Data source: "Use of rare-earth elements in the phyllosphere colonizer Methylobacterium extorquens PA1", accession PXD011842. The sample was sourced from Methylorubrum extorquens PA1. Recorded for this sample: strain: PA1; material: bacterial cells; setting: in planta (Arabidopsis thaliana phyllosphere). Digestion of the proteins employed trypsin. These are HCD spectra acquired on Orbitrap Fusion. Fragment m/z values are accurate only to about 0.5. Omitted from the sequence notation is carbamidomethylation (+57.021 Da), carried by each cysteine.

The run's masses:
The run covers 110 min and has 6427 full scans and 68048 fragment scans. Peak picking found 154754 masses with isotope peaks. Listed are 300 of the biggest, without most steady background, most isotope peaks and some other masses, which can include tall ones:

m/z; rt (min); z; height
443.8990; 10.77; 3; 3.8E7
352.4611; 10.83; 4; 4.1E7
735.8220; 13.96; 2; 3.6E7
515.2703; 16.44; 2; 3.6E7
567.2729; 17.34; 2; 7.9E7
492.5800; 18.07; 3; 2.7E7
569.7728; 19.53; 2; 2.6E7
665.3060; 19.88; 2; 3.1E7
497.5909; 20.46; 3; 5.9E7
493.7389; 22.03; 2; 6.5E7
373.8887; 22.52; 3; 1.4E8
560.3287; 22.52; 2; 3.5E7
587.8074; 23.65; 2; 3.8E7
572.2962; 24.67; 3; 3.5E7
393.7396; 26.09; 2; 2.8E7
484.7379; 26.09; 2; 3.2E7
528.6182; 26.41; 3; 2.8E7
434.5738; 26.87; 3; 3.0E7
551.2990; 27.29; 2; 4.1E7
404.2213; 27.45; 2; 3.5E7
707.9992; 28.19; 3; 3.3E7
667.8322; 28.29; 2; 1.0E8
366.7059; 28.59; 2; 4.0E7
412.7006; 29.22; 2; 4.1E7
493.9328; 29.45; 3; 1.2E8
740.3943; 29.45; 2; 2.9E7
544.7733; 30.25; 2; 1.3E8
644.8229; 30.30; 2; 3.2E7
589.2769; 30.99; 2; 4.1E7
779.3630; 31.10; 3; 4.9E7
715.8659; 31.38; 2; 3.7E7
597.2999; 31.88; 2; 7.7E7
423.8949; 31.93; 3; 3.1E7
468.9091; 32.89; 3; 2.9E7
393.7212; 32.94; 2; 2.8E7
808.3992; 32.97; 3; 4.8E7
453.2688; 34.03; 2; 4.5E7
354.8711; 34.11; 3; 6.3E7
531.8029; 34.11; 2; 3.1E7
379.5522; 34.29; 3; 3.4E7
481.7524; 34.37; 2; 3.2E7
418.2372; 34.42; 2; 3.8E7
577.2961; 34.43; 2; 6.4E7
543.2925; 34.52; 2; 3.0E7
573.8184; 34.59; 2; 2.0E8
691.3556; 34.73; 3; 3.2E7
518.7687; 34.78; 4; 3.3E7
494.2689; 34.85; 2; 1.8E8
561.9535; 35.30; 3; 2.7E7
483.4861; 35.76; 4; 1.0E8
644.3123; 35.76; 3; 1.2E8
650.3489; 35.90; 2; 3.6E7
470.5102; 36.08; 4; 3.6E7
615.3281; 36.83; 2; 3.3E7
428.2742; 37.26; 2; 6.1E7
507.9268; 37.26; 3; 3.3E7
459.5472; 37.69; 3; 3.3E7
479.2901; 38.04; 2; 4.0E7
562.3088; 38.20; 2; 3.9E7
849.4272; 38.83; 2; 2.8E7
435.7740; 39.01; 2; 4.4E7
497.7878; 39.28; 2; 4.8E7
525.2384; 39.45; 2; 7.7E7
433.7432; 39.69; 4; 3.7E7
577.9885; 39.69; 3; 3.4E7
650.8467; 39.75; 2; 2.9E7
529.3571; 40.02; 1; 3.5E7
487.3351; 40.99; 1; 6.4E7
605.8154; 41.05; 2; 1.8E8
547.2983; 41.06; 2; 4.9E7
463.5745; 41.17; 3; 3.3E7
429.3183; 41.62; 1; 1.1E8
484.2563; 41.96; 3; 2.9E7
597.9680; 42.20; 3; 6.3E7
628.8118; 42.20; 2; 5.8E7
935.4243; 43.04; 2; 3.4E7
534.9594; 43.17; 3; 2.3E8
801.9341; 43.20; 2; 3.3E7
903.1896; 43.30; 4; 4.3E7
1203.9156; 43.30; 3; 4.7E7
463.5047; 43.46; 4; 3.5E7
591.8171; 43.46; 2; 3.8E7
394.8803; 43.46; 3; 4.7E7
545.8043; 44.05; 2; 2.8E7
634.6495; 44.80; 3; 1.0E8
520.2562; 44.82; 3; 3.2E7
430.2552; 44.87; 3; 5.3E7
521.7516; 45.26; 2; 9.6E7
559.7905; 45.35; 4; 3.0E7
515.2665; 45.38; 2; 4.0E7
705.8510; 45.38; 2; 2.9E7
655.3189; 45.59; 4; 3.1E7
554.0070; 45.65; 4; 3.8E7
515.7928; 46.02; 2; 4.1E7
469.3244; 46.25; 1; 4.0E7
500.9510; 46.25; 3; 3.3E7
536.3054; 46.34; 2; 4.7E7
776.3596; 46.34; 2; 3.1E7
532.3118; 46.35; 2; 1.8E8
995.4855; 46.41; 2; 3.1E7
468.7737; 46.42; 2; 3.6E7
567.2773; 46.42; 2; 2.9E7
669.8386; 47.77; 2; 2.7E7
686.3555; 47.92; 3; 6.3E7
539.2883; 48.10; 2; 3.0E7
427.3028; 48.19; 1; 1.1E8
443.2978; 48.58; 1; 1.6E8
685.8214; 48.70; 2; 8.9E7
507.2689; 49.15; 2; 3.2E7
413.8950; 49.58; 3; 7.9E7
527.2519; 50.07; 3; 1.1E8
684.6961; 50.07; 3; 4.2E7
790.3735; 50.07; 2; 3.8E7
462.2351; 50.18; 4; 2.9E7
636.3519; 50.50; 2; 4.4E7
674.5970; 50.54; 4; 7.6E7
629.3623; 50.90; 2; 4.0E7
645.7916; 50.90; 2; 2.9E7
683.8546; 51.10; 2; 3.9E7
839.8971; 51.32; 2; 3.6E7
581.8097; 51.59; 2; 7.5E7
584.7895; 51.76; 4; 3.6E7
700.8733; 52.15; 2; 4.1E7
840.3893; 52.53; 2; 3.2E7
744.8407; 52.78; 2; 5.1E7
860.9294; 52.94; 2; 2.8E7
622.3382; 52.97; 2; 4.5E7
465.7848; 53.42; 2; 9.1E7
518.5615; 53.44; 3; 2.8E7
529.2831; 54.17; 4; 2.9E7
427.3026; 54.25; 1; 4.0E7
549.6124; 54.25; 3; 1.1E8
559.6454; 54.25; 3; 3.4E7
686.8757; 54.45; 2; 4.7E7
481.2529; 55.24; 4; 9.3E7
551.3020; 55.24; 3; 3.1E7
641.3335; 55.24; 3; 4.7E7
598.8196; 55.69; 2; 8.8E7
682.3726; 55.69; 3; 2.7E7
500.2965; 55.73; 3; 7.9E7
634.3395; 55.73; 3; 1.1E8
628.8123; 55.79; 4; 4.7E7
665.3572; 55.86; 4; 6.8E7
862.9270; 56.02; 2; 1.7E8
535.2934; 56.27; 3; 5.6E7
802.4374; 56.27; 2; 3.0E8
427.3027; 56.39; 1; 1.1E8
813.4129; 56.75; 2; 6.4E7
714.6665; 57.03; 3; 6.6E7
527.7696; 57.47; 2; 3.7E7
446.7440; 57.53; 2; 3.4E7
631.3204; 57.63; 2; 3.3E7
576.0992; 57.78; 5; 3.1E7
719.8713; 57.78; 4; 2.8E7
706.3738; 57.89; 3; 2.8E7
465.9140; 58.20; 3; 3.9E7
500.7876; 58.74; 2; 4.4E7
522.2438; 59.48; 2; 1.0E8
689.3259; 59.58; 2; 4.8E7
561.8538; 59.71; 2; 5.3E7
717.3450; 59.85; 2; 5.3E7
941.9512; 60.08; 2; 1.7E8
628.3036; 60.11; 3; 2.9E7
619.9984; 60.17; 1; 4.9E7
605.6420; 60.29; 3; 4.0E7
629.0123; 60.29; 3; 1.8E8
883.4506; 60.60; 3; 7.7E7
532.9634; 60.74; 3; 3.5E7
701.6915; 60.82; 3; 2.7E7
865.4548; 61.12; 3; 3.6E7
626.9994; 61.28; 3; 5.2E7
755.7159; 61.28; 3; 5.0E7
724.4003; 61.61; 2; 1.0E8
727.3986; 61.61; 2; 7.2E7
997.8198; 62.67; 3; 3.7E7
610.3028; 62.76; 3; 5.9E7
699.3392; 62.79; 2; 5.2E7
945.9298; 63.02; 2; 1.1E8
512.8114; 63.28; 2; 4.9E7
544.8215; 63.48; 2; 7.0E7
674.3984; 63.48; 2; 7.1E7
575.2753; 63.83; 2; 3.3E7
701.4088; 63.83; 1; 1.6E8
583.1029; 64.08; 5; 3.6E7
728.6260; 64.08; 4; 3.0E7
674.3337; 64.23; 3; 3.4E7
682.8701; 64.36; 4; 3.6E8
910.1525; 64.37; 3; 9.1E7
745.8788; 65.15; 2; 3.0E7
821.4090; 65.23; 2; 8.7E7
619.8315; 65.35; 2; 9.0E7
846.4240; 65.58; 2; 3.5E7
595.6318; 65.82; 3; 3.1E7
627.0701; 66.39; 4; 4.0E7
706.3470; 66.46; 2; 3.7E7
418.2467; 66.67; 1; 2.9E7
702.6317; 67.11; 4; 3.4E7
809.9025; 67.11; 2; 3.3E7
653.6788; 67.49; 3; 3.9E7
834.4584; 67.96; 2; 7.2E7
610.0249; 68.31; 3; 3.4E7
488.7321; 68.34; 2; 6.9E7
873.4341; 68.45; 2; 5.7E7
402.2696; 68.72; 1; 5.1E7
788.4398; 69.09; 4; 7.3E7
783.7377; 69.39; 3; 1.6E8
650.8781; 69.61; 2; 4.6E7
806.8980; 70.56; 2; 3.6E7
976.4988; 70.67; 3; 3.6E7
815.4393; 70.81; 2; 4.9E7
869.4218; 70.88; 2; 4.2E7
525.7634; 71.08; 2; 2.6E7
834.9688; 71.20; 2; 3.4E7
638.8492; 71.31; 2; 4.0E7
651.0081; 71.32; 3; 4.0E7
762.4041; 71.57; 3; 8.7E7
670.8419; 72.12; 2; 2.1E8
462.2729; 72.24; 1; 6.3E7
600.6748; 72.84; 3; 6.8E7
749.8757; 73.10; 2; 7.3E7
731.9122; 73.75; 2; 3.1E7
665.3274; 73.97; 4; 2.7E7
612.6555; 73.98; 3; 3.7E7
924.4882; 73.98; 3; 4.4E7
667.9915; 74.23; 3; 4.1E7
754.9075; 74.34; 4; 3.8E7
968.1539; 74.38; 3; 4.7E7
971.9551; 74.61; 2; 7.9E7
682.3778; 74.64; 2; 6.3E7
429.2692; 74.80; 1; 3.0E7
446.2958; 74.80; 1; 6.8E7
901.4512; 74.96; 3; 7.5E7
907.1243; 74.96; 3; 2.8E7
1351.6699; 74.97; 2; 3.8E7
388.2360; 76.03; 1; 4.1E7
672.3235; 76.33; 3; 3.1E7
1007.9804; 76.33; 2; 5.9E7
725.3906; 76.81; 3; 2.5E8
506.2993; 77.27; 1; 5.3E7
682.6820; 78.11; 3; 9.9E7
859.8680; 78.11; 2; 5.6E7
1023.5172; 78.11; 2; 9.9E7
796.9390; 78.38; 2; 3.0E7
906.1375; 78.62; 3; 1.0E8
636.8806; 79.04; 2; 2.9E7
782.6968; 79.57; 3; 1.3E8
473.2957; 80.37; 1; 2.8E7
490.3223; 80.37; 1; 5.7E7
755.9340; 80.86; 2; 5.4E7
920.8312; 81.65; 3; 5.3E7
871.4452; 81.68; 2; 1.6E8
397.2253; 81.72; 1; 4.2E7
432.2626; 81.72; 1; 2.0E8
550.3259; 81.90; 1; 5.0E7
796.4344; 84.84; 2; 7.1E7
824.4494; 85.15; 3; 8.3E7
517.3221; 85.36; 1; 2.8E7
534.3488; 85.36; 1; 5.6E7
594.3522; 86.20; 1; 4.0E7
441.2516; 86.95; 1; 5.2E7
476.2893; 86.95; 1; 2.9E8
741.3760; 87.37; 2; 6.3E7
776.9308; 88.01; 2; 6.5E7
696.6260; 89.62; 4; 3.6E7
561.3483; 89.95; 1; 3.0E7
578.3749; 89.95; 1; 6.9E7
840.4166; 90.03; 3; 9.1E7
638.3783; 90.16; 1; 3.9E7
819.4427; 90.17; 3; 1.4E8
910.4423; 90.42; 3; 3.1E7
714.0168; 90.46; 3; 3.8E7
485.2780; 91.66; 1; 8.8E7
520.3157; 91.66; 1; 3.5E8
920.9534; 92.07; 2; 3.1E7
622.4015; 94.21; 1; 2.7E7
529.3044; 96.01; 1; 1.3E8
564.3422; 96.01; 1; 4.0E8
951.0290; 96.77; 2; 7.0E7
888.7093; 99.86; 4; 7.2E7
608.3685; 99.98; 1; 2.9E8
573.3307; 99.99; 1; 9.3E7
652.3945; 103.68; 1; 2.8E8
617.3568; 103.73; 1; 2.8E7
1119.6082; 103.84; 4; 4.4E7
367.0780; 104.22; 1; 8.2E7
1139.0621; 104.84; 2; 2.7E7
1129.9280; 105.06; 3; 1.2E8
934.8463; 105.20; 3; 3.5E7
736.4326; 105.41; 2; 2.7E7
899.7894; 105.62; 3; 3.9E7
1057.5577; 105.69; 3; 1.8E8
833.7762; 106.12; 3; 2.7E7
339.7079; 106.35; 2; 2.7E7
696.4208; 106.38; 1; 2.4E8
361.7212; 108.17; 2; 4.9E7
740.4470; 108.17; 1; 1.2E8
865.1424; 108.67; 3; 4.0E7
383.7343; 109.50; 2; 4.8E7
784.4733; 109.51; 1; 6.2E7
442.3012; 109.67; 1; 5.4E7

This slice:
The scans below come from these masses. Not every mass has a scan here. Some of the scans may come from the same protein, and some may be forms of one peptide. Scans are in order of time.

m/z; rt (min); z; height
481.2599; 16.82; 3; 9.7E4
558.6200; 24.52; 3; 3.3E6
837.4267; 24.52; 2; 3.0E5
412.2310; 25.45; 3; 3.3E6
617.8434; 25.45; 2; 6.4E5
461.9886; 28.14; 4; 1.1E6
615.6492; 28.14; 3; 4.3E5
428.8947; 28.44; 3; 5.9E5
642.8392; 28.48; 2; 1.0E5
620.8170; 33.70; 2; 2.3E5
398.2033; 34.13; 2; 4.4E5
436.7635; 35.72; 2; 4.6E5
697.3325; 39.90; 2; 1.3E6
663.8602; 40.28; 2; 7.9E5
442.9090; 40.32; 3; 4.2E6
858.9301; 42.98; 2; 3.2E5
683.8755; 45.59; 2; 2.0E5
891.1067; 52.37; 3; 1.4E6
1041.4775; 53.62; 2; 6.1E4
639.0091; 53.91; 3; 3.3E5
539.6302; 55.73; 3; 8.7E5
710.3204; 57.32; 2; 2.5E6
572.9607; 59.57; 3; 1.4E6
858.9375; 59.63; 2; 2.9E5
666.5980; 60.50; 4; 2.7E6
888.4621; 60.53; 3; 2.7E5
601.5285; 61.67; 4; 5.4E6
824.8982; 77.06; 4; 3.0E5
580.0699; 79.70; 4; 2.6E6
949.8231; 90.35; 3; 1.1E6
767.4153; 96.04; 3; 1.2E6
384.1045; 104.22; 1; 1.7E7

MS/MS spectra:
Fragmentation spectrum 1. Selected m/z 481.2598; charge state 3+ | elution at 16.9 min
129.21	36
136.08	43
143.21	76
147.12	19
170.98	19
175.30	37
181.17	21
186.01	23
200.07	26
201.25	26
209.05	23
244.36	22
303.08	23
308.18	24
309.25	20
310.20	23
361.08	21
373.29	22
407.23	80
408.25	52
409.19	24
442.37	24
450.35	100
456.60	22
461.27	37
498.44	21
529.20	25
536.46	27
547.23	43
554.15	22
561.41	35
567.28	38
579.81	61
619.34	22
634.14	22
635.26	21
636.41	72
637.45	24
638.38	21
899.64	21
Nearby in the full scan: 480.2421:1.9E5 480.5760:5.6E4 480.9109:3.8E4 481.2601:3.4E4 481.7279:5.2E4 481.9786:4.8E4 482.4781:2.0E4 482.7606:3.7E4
Candidate peptides:
#1 AVLSGDPAQKEQAK [90%]
Protein: a variant or close relative of PhnA-like protein (KEC54_14140, A0AAX3W9R5, Methylorubrum extorquens)
Matched peaks: 129.21 = y1-H2O | 143.21 = a2 | 147.12 = y1 | 170.98 = b2 | 200.07 = y2-H2O | 450.35 = y8^2 | 536.46 = y10^2 | 579.81 = y11^2 | 636.41 = y12^2 | 899.64 = y8

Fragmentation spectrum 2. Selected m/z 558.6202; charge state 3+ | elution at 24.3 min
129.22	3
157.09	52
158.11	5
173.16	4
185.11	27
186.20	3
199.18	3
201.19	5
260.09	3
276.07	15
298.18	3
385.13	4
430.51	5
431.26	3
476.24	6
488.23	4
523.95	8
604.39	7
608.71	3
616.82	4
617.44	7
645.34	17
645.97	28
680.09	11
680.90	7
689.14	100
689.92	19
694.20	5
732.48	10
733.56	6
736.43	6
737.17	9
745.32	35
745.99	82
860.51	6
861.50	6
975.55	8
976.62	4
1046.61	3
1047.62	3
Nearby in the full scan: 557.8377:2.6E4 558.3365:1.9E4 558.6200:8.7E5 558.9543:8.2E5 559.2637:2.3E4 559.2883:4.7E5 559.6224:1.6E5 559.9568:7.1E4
Candidate peptides:
#1 ALLSGDAADKQQAETR [99%]
Protein: PhnA-like protein (KEC54_14140, A0AAX3W9R5, Methylorubrum extorquens)
Matched peaks: 157.09 = a2 or y1-H2O | 185.11 = b2 | 276.07 = y2 | 298.18 = b3 | 385.13 = b4 | 476.24 = y4 | 488.23 = y8^2 | 523.95 = y9^2 | 604.39 = y5 | 616.82 = y11^2 | 645.34 = y12^2 | 680.09 = y13-H2O^2 | 689.14 = y13^2 | 732.48 = y6 | 736.43 = y14-H2O^2 | 745.32 = y14^2 | 860.51 = y7 | 975.55 = y8 | 976.62 = y8 M+1 | 1046.61 = y9

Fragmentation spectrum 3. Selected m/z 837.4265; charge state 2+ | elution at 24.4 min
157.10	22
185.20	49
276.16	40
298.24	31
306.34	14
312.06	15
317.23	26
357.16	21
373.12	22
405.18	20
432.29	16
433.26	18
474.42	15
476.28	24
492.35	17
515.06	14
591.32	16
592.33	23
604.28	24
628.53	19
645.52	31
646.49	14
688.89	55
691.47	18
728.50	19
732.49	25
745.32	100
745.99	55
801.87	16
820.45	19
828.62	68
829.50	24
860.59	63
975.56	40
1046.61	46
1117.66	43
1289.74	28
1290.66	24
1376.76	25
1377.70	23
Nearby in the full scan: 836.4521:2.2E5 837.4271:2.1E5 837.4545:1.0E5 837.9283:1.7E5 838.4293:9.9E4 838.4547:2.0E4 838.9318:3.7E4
The same neutral mass as scan 2, in a different charge state and at about the same time. The peaks in common include that scan's y5, y6, y7, y8, y9, y12^2, y13^2 and y14^2.
Candidate peptides:
#1 ALLSGDAADKQQAETR [99%]
Protein: PhnA-like protein (KEC54_14140, A0AAX3W9R5, Methylorubrum extorquens)
Matched peaks: 157.10 = y1-H2O or a2 | 185.20 = b2 | 276.16 = y2 | 298.24 = b3 | 405.18 = y3 | 476.28 = y4 | 515.06 = y9-H2O^2 | 604.28 = y5 | 628.53 = b7 | 645.52 = y12^2 | 688.89 = y13^2 | 732.49 = y6 | 745.32 = y14^2 | 801.87 = y15^2 | 828.62 = prec-H2O^2 | 860.59 = y7 | 975.56 = y8 | 1046.61 = y9 | 1117.66 = y10 | 1289.74 = y12 | 1290.66 = y12 M+1 | 1376.76 = y13 | 1377.70 = y13 M+1

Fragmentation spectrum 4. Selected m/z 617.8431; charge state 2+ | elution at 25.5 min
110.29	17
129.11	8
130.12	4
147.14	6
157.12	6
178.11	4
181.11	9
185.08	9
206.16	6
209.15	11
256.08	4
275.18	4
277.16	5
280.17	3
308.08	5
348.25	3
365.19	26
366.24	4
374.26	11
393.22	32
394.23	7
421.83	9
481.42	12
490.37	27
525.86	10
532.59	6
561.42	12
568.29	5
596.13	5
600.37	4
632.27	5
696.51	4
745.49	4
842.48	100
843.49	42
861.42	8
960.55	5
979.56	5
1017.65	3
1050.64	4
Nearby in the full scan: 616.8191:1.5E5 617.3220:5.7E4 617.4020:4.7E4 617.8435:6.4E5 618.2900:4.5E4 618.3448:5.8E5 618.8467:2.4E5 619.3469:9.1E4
Candidate peptides:
#1 LAAHPIEEVGAK [99%]
Protein: Ketol-acid reductoisomerase (NADP(+)) (ilvC, A9VZF3, Methylorubrum extorquens)
Matched peaks: 129.11 = y1-H2O | 147.14 = y1 | 157.12 = a2 | 185.08 = b2 | 256.08 = b3 | 275.18 = y3 | 365.19 = a4 | 374.26 = y4 | 393.22 = b4 | 394.23 = b4 M+1 | 421.83 = y8^2 | 490.37 = b5 | 525.86 = y10^2 | 561.42 = y11^2 | 632.27 = y6 | 745.49 = y7 | 842.48 = y8 | 843.49 = y8 M+1 | 861.42 = b8 | 960.55 = b9 | 979.56 = y9 | 1017.65 = b10 | 1050.64 = y10

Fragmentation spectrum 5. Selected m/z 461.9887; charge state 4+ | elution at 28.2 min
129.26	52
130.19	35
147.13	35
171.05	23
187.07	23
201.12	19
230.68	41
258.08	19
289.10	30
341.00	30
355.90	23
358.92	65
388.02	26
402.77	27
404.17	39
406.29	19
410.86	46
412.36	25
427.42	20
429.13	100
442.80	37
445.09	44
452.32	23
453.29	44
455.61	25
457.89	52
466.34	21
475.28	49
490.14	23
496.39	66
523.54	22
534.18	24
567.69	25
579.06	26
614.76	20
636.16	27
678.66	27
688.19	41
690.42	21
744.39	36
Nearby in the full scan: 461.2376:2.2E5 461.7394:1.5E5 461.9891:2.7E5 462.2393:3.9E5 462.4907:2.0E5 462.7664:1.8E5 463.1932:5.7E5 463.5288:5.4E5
Candidate peptides:
#1 KAEHEGFKVMNVADAAK [99%]
Protein: Ketol-acid reductoisomerase (NADP(+)) (ilvC, A9VZF3, Methylorubrum extorquens)
Matched peaks: 147.13 = y1 | 201.12 = y2-NH3 | 289.10 = y3 | 404.17 = y4 | 466.34 = b4 | 475.28 = y5 | 579.06 = b10^2 | 636.16 = b11^2 | 688.19 = y7 | 690.42 = y13^2

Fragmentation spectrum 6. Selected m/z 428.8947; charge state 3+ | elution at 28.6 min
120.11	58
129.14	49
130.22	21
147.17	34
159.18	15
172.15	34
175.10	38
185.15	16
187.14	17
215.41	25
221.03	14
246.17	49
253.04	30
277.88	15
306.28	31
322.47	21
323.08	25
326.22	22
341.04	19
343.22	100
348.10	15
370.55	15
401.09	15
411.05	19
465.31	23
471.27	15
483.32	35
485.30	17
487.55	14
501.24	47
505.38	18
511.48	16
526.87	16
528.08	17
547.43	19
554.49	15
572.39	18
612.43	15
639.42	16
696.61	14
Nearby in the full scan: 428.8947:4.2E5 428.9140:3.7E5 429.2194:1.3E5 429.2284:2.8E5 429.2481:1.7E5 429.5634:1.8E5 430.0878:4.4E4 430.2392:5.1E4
Candidate peptides:
#1 IVHDFTAASPAR [99%]
Protein: Uncharacterized protein (TK0001_4433, A0A2N9AUL7, Methylorubrum extorquens)
Matched peaks: 120.11 = Imm-F | 172.15 = y3^2 | 175.10 = y1 | 185.15 = a2 | 246.17 = y2 | 326.22 = y3-NH3 | 343.22 = y3 | 411.05 = y8^2 | 465.31 = b4 | 483.32 = y5-H2O | 501.24 = y5 | 511.48 = b10-H2O^2 | 572.39 = y6 | 612.43 = b5

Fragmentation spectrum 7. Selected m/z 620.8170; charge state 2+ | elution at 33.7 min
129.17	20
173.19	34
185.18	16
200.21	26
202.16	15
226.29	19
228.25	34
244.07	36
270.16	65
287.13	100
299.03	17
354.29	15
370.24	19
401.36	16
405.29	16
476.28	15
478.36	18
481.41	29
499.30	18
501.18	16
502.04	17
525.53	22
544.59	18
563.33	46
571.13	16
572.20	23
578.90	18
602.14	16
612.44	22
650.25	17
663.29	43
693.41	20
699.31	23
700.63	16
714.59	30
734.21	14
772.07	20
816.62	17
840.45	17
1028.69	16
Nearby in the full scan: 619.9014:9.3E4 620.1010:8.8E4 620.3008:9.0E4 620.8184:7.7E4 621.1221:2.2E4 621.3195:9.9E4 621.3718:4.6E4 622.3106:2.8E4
Candidate peptides:
#1 VCRFDFGLAR [45%]
Protein: Capsule polysaccharide biosynthesis protein (Mchl_3987, B7KYP1, Methylorubrum extorquens), if the peptide is right
Matched peaks: 228.25 = y2-H2O | 563.33 = y5 or b4

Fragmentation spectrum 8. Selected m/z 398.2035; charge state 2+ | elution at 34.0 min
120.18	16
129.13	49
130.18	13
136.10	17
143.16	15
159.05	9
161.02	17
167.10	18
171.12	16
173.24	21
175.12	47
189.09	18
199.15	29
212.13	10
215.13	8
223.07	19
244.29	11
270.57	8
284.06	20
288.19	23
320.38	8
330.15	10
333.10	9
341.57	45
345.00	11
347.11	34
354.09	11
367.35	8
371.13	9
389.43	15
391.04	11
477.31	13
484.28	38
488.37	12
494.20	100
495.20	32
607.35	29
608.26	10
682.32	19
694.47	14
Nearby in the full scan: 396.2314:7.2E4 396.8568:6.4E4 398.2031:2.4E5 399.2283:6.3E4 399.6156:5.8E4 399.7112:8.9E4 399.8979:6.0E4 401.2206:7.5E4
Candidate peptides:
#1 TSIFGDR [99%]
Protein: Quinoprotein dehydrogenase-associated SoxYZ-like carrier (KEC54_10080, A0AAX3WK80, Methylorubrum extorquens)
Matched peaks: 120.18 = Imm-F | 161.02 = a2 | 171.12 = b2-H2O | 175.12 = y1 | 189.09 = b2 | 330.15 = y3-NH3 | 347.11 = y3 | 389.43 = prec-H2O^2 | 494.20 = y4 | 495.20 = y4 M+1 | 607.35 = y5 | 608.26 = y5 M+1 | 694.47 = y6

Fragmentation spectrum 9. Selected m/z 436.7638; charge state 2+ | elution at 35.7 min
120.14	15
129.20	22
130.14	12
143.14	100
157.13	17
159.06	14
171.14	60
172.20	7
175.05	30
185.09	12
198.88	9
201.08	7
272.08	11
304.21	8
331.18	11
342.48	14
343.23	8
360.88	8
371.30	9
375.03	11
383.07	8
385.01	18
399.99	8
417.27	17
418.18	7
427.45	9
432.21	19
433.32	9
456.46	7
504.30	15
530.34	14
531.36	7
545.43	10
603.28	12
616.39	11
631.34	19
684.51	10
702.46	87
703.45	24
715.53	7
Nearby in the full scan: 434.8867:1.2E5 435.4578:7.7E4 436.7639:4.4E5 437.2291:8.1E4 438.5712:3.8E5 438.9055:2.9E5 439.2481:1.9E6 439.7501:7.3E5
Candidate peptides:
#1 AVATLIER [99%]
Protein: Tetratricopeptide repeat protein (KEC54_15415, A0AAX3W939, Methylorubrum extorquens)
Matched peaks: 143.14 = a2 | 157.13 = y1-H2O | 171.14 = b2 | 175.05 = y1 | 304.21 = y2 | 343.23 = b4 | 417.27 = y3 | 456.46 = b5 | 530.34 = y4 | 631.34 = y5 | 702.46 = y6 | 703.45 = y6 M+1

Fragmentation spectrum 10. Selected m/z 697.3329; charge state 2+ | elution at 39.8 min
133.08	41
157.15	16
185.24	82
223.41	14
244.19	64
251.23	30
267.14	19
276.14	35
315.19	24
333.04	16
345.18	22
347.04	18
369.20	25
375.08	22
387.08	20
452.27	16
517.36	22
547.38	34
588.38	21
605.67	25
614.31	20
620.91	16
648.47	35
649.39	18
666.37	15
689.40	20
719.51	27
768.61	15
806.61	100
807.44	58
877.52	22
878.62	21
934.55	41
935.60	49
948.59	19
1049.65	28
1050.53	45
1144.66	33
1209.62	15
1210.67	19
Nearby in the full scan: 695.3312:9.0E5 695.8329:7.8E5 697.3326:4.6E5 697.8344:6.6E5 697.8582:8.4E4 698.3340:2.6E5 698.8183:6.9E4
Candidate peptides:
#1 IACDGASATCLVR [99%]
Protein: Uncharacterized protein (TK0001_4433, A0A2N9AUL7, Methylorubrum extorquens)
Matched peaks: 157.15 = a2 or y1-H2O | 185.24 = b2 | 345.18 = b3 | 517.36 = b5 | 547.38 = y4 | 588.38 = b6 | 605.67 = y11^2 | 648.47 = y5 | 649.39 = y5 M+1 | 719.51 = y6 | 806.61 = y7 | 807.44 = y7 M+1 | 877.52 = y8 | 934.55 = y9 | 1049.65 = y10 | 1209.62 = y11

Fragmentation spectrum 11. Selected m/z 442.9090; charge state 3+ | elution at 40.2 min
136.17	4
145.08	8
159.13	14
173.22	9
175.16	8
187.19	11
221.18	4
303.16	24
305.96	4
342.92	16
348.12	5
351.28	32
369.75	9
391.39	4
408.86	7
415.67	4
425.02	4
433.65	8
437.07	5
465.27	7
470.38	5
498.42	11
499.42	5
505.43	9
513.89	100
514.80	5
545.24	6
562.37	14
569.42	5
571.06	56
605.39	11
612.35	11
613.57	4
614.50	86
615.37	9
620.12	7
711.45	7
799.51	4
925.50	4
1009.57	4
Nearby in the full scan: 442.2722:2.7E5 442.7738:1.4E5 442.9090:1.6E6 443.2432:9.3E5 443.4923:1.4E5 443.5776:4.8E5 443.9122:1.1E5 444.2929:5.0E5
Candidate peptides:
#1 VSNPLDRIEQR [99%]
Protein: PhnA-like protein (KEC54_14140, A0AAX3W9R5, Methylorubrum extorquens)
Matched peaks: 159.13 = a2 | 175.16 = y1 | 187.19 = b2 | 303.16 = y2 | 342.92 = y8^3 or y5-NH3^2 | 351.28 = y5^2 | 408.86 = y6^2 | 437.07 = prec-H2O^3 | 465.27 = y7^2 | 513.89 = y8^2 | 545.24 = y4 | 571.06 = y9^2 | 605.39 = y10-H2O^2 | 614.50 = y10^2 | 799.51 = y6-NH3 | 1009.57 = y8-NH3

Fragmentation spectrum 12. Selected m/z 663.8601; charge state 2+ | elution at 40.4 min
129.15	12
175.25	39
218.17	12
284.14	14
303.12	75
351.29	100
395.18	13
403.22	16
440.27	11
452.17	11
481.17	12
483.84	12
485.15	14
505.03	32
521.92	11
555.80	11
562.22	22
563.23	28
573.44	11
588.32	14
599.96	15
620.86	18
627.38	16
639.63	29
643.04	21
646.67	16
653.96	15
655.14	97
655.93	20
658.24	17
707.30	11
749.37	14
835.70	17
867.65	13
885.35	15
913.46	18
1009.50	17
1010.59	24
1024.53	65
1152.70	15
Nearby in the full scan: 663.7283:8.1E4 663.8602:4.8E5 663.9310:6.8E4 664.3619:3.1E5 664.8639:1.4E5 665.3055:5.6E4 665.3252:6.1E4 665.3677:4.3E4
Same neutral mass as scan 11, in a different charge state and at about the same time. Recurring here: that scan's y1, y2 and y5^2.
Candidate peptides:
#1 VSNPLDRIEQR [90%]
Protein: PhnA-like protein (KEC54_14140, A0AAX3W9R5, Methylorubrum extorquens)
Matched peaks: 175.25 = y1 | 284.14 = b3-NH3 | 303.12 = y2 | 351.29 = y5^2 | 505.03 = y8-H2O^2 | 655.14 = prec-H2O^2 | 1009.50 = y8-NH3 | 1024.53 = b9 | 1152.70 = b10

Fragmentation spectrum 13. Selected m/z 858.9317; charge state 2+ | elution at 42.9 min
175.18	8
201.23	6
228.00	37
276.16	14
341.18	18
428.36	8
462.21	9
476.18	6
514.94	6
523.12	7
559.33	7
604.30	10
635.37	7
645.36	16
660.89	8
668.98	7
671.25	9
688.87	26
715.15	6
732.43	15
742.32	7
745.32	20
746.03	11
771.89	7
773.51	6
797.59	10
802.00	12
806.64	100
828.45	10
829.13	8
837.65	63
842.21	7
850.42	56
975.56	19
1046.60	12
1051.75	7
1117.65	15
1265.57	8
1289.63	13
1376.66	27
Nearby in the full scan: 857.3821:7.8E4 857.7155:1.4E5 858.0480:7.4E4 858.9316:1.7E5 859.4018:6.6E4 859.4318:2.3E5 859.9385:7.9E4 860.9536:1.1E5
Relative to scan 2, this peptide measures about 43.01 Da heavier. Shared peaks include scan 2's y4, y5, y6, y8, y9, y12^2, y13^2 and y14^2. Moved by the same mass: that scan's b2 to 228.00, b3 to 341.18, b4 to 428.36.
Candidate peptides:
#1 (+43.01)-ALLSGDAADKQQAETR [85%]
Protein: PhnA-like protein (KEC54_14140, A0AAX3W9R5, Methylorubrum extorquens)
Matched peaks: 175.18 = y1 | 228.00 = b2 | 276.16 = y2 | 341.18 = b3 | 428.36 = b4 | 476.18 = y4 | 514.94 = y9-H2O^2 | 559.33 = y10^2 | 604.30 = y5 | 645.36 = y12^2 | 671.25 = b7 | 688.87 = y13^2 | 732.43 = y6 | 742.32 = b8 | 745.32 = y14^2 | 771.89 = b15^2 | 802.00 = y15^2 | 850.42 = prec-H2O^2 | 975.56 = y8 | 1046.60 = y9 | 1117.65 = y10 | 1289.63 = y12 | 1376.66 = y13

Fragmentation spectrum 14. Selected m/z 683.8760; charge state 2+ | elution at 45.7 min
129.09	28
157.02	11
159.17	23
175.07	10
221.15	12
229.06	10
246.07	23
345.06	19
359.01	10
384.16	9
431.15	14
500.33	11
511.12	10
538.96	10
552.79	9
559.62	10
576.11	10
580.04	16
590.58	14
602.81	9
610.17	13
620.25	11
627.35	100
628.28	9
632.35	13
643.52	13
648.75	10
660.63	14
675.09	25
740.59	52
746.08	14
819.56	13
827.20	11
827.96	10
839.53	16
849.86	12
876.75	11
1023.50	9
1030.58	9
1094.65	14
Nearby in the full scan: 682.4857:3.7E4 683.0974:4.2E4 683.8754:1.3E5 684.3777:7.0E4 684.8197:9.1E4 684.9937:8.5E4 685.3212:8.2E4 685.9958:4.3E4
Candidate peptides:
#1 IGNENVLPVGAQR [90%]
Protein: Uncharacterized protein (TK0001_1257, A0A1P8QP99, Methylorubrum extorquens)
Matched peaks: 157.02 = y1-H2O | 175.07 = y1 | 431.15 = y4 | 500.33 = a5 | 511.12 = b5-NH3 | 627.35 = y6 or b6 | 675.09 = prec-H2O^2 | 740.59 = y7 | 819.56 = b8-H2O | 839.53 = y8

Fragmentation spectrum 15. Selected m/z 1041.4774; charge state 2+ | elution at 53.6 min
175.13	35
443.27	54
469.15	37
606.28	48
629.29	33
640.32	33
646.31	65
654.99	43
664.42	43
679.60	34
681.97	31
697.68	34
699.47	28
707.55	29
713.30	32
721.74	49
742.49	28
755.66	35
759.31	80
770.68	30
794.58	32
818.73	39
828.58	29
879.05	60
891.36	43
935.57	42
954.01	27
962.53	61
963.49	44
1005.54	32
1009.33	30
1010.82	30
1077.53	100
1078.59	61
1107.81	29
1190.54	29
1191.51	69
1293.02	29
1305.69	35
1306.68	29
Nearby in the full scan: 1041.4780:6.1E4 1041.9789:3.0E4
Candidate peptides:
#1 TGSTTDTLDIDGGQDTDTIR [90%]
Protein: LEPR-XLL domain-containing protein (KEC54_13515, A0AAX3WLL8, Methylorubrum extorquens)
Matched peaks: 175.13 = y1 | 646.31 = b7-H2O | 664.42 = b7 | 759.31 = b8-H2O | 962.53 = y9 | 963.49 = y9 M+1 | 1005.54 = b10 | 1077.53 = y10 | 1078.59 = y10 M+1 | 1190.54 = y11 | 1305.69 = y12 | 1306.68 = y12 M+1

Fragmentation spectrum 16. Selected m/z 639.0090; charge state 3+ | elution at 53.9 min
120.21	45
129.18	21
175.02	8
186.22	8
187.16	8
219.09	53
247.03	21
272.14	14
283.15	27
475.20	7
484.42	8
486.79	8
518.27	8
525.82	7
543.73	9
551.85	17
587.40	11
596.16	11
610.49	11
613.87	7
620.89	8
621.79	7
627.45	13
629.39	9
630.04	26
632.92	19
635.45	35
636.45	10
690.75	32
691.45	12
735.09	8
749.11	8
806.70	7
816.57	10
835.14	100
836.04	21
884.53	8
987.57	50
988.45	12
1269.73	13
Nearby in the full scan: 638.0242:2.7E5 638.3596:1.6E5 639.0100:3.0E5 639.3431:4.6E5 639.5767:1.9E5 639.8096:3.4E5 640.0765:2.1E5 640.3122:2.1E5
Candidate peptides:
#1 FVGDVQPGKPAEATLMVR [99%]
Protein: Quinoprotein dehydrogenase-associated SoxYZ-like carrier (KEC54_10080, A0AAX3WK80, Methylorubrum extorquens)
Matched peaks: 120.21 = Imm-F | 175.02 = y1 | 219.09 = a2 | 247.03 = b2 | 629.39 = b6-NH3 | 635.45 = y12^2 | 749.11 = y14^2 | 806.70 = y15^2 | 835.14 = y16^2 | 884.53 = y17^2 | 987.57 = y9 | 988.45 = y9 M+1 | 1269.73 = y12

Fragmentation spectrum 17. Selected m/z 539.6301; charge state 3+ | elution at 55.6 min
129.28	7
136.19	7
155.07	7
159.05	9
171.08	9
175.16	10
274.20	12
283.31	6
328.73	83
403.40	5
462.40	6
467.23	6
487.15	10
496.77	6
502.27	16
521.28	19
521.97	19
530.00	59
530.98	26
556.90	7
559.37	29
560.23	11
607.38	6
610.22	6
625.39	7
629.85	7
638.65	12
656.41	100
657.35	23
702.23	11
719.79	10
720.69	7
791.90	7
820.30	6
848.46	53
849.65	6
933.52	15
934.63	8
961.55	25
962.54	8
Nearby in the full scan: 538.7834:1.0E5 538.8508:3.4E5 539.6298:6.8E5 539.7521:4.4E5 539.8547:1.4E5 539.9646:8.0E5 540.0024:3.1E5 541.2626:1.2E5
Candidate peptides:
#1 EYRGTLAGLPGVEVR [99%]
Protein: ATP phosphoribosyltransferase (hisG, A0A1P8QWN9, Methylorubrum extorquens)
Matched peaks: 136.19 = Imm-Y | 175.16 = y1 | 274.20 = y2 | 328.73 = y6^2 | 403.40 = y3 | 502.27 = y4 | 530.00 = b10^2 | 559.37 = y5 | 560.23 = y5 M+1 | 607.38 = b5 | 656.41 = y6 | 657.35 = y6 M+1 | 848.46 = b8 | 849.65 = b8 M+1 | 933.52 = a9 | 961.55 = b9 | 962.54 = b9 M+1

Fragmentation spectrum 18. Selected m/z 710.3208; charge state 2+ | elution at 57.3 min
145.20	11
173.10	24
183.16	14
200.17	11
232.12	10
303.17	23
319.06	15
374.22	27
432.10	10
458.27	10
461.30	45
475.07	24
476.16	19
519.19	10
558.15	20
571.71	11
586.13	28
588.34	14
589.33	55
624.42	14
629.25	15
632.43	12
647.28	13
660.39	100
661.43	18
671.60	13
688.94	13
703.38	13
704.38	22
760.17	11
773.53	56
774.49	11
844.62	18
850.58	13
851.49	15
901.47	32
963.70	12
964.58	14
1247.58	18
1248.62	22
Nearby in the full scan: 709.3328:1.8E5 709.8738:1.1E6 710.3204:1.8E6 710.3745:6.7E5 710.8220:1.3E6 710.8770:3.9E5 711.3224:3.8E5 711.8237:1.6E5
Candidate peptides:
#1 (+43.01)-EDSGITTPDAAGSR [40%]
Protein: LEPR-XLL domain-containing protein (KEC54_13515, A0AAX3WLL8, Methylorubrum extorquens), if the peptide is right
Matched peaks: 145.20 = a1 | 173.10 = b1 | 432.10 = b4 | 461.30 = y5 | 624.42 = y13^2 | 629.25 = b6-NH3 | 1247.58 = y13

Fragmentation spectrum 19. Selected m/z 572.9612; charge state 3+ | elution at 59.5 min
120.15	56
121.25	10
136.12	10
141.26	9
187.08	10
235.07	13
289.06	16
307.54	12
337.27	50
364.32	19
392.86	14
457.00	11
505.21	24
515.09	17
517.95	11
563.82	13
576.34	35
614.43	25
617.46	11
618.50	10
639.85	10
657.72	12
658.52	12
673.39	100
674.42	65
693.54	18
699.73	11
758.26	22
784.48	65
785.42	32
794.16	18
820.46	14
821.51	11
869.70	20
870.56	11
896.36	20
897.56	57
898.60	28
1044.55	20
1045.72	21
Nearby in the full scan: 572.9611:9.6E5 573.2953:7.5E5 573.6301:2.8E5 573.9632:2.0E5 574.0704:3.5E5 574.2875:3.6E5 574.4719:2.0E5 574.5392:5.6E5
Candidate peptides:
#1 RGDDAVIGLFPASEGGR [99%]
Protein: DUF2628 domain-containing protein (KEC54_14415, A0AAX3WC70, Methylorubrum extorquens)
Matched peaks: 120.15 = Imm-F | 337.27 = y7^2 | 364.32 = b7^2 | 392.86 = b8^2 | 505.21 = y5 | 576.34 = y6 | 614.43 = b6 | 673.39 = y7 | 784.48 = b8 | 785.42 = b8 M+1 | 820.46 = y8 | 897.56 = b9 | 898.60 = b9 M+1 | 1044.55 = b10

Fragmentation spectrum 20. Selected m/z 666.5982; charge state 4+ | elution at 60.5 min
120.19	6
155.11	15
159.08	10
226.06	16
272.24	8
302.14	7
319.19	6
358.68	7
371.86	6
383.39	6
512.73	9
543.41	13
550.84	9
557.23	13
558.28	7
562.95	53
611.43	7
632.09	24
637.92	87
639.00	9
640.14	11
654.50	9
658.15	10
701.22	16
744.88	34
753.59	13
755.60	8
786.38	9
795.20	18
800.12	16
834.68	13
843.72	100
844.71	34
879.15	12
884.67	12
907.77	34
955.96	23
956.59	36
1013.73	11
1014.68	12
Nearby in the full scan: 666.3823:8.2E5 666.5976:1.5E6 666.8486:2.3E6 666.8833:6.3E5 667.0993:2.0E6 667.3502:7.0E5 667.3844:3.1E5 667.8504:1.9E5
Candidate peptides:
#1 WLDAAPVPGAPTSGFATTAVSRPTHR [90%]
Protein: DUF2628 domain-containing protein (KEC54_14415, A0AAX3WC70, Methylorubrum extorquens)
Matched peaks: 120.19 = Imm-F | 272.24 = a2 | 562.95 = y16^3 | 637.92 = y19^3 | 654.50 = b6 | 701.22 = y13^2 | 744.88 = y14^2 | 753.59 = y6 or b7 | 795.20 = y15^2 | 834.68 = y7-H2O or y16-H2O^2 | 843.72 = y16^2 | 879.15 = y17^2 | 907.77 = y18^2 | 955.96 = y19^2 or b20^2

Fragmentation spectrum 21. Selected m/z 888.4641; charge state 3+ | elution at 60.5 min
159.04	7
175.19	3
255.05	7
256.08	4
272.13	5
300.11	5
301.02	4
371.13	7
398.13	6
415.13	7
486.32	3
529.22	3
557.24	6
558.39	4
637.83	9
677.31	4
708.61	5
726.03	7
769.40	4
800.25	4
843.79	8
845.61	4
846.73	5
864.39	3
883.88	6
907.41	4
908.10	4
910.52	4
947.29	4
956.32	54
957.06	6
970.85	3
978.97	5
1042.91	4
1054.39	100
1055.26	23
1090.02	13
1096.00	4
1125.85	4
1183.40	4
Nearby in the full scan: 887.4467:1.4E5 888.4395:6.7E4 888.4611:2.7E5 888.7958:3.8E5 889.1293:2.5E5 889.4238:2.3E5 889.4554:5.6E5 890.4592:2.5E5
Candidate peptides:
#1 WLDAAPVPGAPTSGFATTAVSRPTHR [90%]
Protein: DUF2628 domain-containing protein (KEC54_14415, A0AAX3WC70, Methylorubrum extorquens)
Matched peaks: 175.19 = y1 | 272.13 = a2 | 300.11 = b2 | 415.13 = b3 | 486.32 = b4 | 557.24 = b5 | 637.83 = y19^3 | 956.32 = y19^2 or b20^2 | 1054.39 = y21^2 | 1090.02 = y22^2

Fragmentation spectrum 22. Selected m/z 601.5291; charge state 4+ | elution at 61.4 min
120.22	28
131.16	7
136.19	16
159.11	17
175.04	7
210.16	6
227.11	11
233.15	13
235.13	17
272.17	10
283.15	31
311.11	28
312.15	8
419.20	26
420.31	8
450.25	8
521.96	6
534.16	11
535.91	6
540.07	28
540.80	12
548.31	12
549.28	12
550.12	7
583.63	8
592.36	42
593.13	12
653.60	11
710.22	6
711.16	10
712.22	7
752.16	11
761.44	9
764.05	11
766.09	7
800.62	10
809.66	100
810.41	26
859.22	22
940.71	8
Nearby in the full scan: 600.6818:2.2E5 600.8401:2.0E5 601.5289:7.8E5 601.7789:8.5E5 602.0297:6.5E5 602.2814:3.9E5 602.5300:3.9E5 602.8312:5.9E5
Candidate peptides: unassigned

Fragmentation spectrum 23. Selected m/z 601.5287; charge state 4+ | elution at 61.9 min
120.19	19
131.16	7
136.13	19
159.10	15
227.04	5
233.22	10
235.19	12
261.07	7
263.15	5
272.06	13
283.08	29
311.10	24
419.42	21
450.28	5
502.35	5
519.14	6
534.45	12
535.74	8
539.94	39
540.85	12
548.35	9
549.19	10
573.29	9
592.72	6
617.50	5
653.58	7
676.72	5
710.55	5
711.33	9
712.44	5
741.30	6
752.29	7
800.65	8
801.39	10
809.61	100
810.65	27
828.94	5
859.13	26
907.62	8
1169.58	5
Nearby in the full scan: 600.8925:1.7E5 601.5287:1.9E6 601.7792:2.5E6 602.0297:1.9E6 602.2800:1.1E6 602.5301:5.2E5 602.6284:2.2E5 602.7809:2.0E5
Candidate peptides: none found

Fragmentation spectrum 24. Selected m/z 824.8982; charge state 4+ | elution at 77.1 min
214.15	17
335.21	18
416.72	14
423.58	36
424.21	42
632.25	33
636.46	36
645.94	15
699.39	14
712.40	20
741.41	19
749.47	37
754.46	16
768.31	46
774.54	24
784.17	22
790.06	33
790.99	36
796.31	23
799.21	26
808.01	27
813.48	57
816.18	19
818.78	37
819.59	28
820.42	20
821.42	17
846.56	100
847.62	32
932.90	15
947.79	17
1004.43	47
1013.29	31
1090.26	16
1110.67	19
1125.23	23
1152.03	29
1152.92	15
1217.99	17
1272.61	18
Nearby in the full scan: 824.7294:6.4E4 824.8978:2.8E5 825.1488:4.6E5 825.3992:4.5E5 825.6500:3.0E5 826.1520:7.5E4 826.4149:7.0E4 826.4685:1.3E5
Candidate peptides: no confident match

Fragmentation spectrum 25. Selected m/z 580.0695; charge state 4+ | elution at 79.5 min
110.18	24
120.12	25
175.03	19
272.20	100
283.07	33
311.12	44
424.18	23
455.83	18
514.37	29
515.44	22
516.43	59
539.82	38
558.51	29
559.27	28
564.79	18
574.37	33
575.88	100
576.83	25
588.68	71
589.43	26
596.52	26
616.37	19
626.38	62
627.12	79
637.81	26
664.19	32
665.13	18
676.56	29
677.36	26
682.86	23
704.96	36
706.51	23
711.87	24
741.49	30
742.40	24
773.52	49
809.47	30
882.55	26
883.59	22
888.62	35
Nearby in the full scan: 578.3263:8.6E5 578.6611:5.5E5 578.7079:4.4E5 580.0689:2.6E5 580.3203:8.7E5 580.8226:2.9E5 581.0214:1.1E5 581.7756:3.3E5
Candidate peptides:
#1 QGAALLFAHGLNVHFNLIEPR [99%]
Protein: Ketol-acid reductoisomerase (NADP(+)) (ilvC, A9VZF3, Methylorubrum extorquens)
Matched peaks: 110.18 = Imm-H | 120.12 = Imm-F | 272.20 = y2 | 424.18 = b5-NH3 | 514.37 = y4 | 516.43 = y13^3 | 539.82 = y14^3 or b11^2 | 575.88 = prec-H2O^4 | 588.68 = y15^3 or b12-H2O^2 | 626.38 = y16^3 | 664.19 = y17^3 | 676.56 = y11^2 | 682.86 = b19^3 | 704.96 = y12^2 | 706.51 = b14-H2O^2 | 741.49 = y6 | 773.52 = y13^2 | 882.55 = y15^2 | 888.62 = y7

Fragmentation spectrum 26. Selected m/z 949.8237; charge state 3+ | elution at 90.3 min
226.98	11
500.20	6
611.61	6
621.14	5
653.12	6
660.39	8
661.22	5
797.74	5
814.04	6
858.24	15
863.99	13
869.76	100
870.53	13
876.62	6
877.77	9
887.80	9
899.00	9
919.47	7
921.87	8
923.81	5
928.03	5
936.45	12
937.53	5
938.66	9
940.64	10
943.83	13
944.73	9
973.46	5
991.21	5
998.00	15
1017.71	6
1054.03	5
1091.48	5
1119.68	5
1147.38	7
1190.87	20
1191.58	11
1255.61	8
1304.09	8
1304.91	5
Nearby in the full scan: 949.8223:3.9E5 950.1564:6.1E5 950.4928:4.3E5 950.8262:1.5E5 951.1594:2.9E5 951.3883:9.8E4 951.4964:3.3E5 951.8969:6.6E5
Candidate peptides:
#1 AGLPESGEIDLATIAGLHEAELPYGAPR [90%]
Protein: ATP phosphoribosyltransferase (hisG, A0A1P8QWN9, Methylorubrum extorquens)
Matched peaks: 660.39 = y6 | 797.74 = y15^2 | 869.76 = y25^3 | 943.83 = prec-H2O^3 | 998.00 = y19^2 | 1054.03 = y20^2 | 1147.38 = y22^2 | 1190.87 = y23^2 | 1255.61 = y24^2 | 1304.09 = y25^2

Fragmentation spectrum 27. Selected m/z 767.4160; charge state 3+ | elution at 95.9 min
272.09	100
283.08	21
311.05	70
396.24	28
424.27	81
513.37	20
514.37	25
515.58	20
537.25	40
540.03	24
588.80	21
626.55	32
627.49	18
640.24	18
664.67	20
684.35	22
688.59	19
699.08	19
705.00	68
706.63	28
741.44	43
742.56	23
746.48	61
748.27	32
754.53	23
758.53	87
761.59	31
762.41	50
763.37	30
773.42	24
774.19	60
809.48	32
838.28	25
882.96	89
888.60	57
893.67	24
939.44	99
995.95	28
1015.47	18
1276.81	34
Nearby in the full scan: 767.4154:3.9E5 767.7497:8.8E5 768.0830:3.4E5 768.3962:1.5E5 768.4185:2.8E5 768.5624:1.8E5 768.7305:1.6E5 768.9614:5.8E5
Relative to scan 25, this peptide measures about 17.02 Da lighter. Shared peaks include that scan's y2, y4, y6, y7, y12^2, y13^2, y15^2 and y16^3.
Candidate peptides:
#1 (-17.03)-QGAALLFAHGLNVHFNLIEPR [99%]
Protein: Ketol-acid reductoisomerase (NADP(+)) (ilvC, A9VZF3, Methylorubrum extorquens)
Matched peaks: 272.09 = y2 | 283.08 = a4 | 311.05 = b4 | 396.24 = a5 | 424.27 = b5 | 513.37 = y8^2 | 514.37 = y4 | 537.25 = b6 | 540.03 = y14^3 | 588.80 = b12^2 or y15^3 | 626.55 = y16^3 | 684.35 = b7 | 705.00 = y12^2 | 741.44 = y6 | 742.56 = y6 M+1 | 761.59 = prec-H2O^3 | 773.42 = y13^2 | 882.96 = y15^2 | 888.60 = y7 | 939.44 = y16^2 | 995.95 = y17^2 | 1015.47 = b19^2

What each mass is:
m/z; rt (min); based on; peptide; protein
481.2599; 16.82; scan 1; AVLSGDPAQKEQAK; a variant or close relative of PhnA-like protein (A0AAX3W9R5)
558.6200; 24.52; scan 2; ALLSGDAADKQQAETR; PhnA-like protein (A0AAX3W9R5)
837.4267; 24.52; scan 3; ALLSGDAADKQQAETR; PhnA-like protein (A0AAX3W9R5)
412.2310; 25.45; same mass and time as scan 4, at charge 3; LAAHPIEEVGAK; ilvC
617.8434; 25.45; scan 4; LAAHPIEEVGAK; ilvC
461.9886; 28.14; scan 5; KAEHEGFKVMNVADAAK; ilvC
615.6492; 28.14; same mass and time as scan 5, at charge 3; KAEHEGFKVMNVADAAK; ilvC
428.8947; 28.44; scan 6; IVHDFTAASPAR; Uncharacterized protein (A0A2N9AUL7)
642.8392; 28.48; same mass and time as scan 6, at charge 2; IVHDFTAASPAR; Uncharacterized protein (A0A2N9AUL7)
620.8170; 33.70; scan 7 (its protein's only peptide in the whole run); VCRFDFGLAR (only a guess); Capsule polysaccharide biosynthesis protein (B7KYP1), if the peptide is right (rests on one peptide)
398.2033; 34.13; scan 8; TSIFGDR; Quinoprotein dehydrogenase-associated SoxYZ-like carrier (A0AAX3WK80)
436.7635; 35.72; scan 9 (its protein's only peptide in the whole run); AVATLIER; Tetratricopeptide repeat protein (A0AAX3W939) (rests on one peptide)
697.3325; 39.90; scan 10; IACDGASATCLVR; Uncharacterized protein (A0A2N9AUL7)
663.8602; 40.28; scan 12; VSNPLDRIEQR; PhnA-like protein (A0AAX3W9R5)
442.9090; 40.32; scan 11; VSNPLDRIEQR; PhnA-like protein (A0AAX3W9R5)
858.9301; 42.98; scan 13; (+43.01)-ALLSGDAADKQQAETR; PhnA-like protein (A0AAX3W9R5)
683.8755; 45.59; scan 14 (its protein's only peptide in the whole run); IGNENVLPVGAQR; Uncharacterized protein (A0A1P8QP99) (rests on one peptide)
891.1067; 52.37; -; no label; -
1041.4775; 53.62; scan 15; TGSTTDTLDIDGGQDTDTIR; LEPR-XLL domain-containing protein (A0AAX3WLL8)
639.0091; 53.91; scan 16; FVGDVQPGKPAEATLMVR; Quinoprotein dehydrogenase-associated SoxYZ-like carrier (A0AAX3WK80)
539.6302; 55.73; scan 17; EYRGTLAGLPGVEVR; hisG
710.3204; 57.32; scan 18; (+43.01)-EDSGITTPDAAGSR (only a guess); LEPR-XLL domain-containing protein (A0AAX3WLL8), if the peptide is right
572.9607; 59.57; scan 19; RGDDAVIGLFPASEGGR; DUF2628 domain-containing protein (A0AAX3WC70)
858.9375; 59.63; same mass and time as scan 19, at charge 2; RGDDAVIGLFPASEGGR; DUF2628 domain-containing protein (A0AAX3WC70)
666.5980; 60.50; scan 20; WLDAAPVPGAPTSGFATTAVSRPTHR; DUF2628 domain-containing protein (A0AAX3WC70)
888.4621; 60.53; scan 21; WLDAAPVPGAPTSGFATTAVSRPTHR; DUF2628 domain-containing protein (A0AAX3WC70)
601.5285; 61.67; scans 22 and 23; no label; -
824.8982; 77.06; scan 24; no label; -
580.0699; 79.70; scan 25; QGAALLFAHGLNVHFNLIEPR; ilvC
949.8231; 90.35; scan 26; AGLPESGEIDLATIAGLHEAELPYGAPR; hisG
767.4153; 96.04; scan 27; (-17.03)-QGAALLFAHGLNVHFNLIEPR; ilvC
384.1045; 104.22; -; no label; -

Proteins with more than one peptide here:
- Scans 1, 2, 3, 11, 12 and 13: 3 peptides of PhnA-like protein (KEC54_14140, A0AAX3W9R5, Methylorubrum extorquens) or of its close relatives.
- Scans 4, 5, 25 and 27: 3 peptides of Ketol-acid reductoisomerase (NADP(+)) (ilvC, A9VZF3, Methylorubrum extorquens). These scans cover residues 56-72, 100-120 and 309-320 of its 339 residues.
- Scans 6 and 10: 2 peptides of Uncharacterized protein (TK0001_4433, A0A2N9AUL7, Methylorubrum extorquens). These scans cover residues 213-237 of its 273 residues.
- Scans 8 and 16: 2 peptides of Quinoprotein dehydrogenase-associated SoxYZ-like carrier (KEC54_10080, A0AAX3WK80, Methylorubrum extorquens). These scans cover residues 42-48 and 170-187 of its 271 residues.
- Scans 17 and 26: 2 peptides of ATP phosphoribosyltransferase (hisG, A0A1P8QWN9, Methylorubrum extorquens). These scans cover residues 39-53 and 245-272 of its 325 residues.
- Scans 19, 20 and 21: 2 peptides of DUF2628 domain-containing protein (KEC54_14415, A0AAX3WC70, Methylorubrum extorquens). These scans cover residues 125-167 of its 167 residues.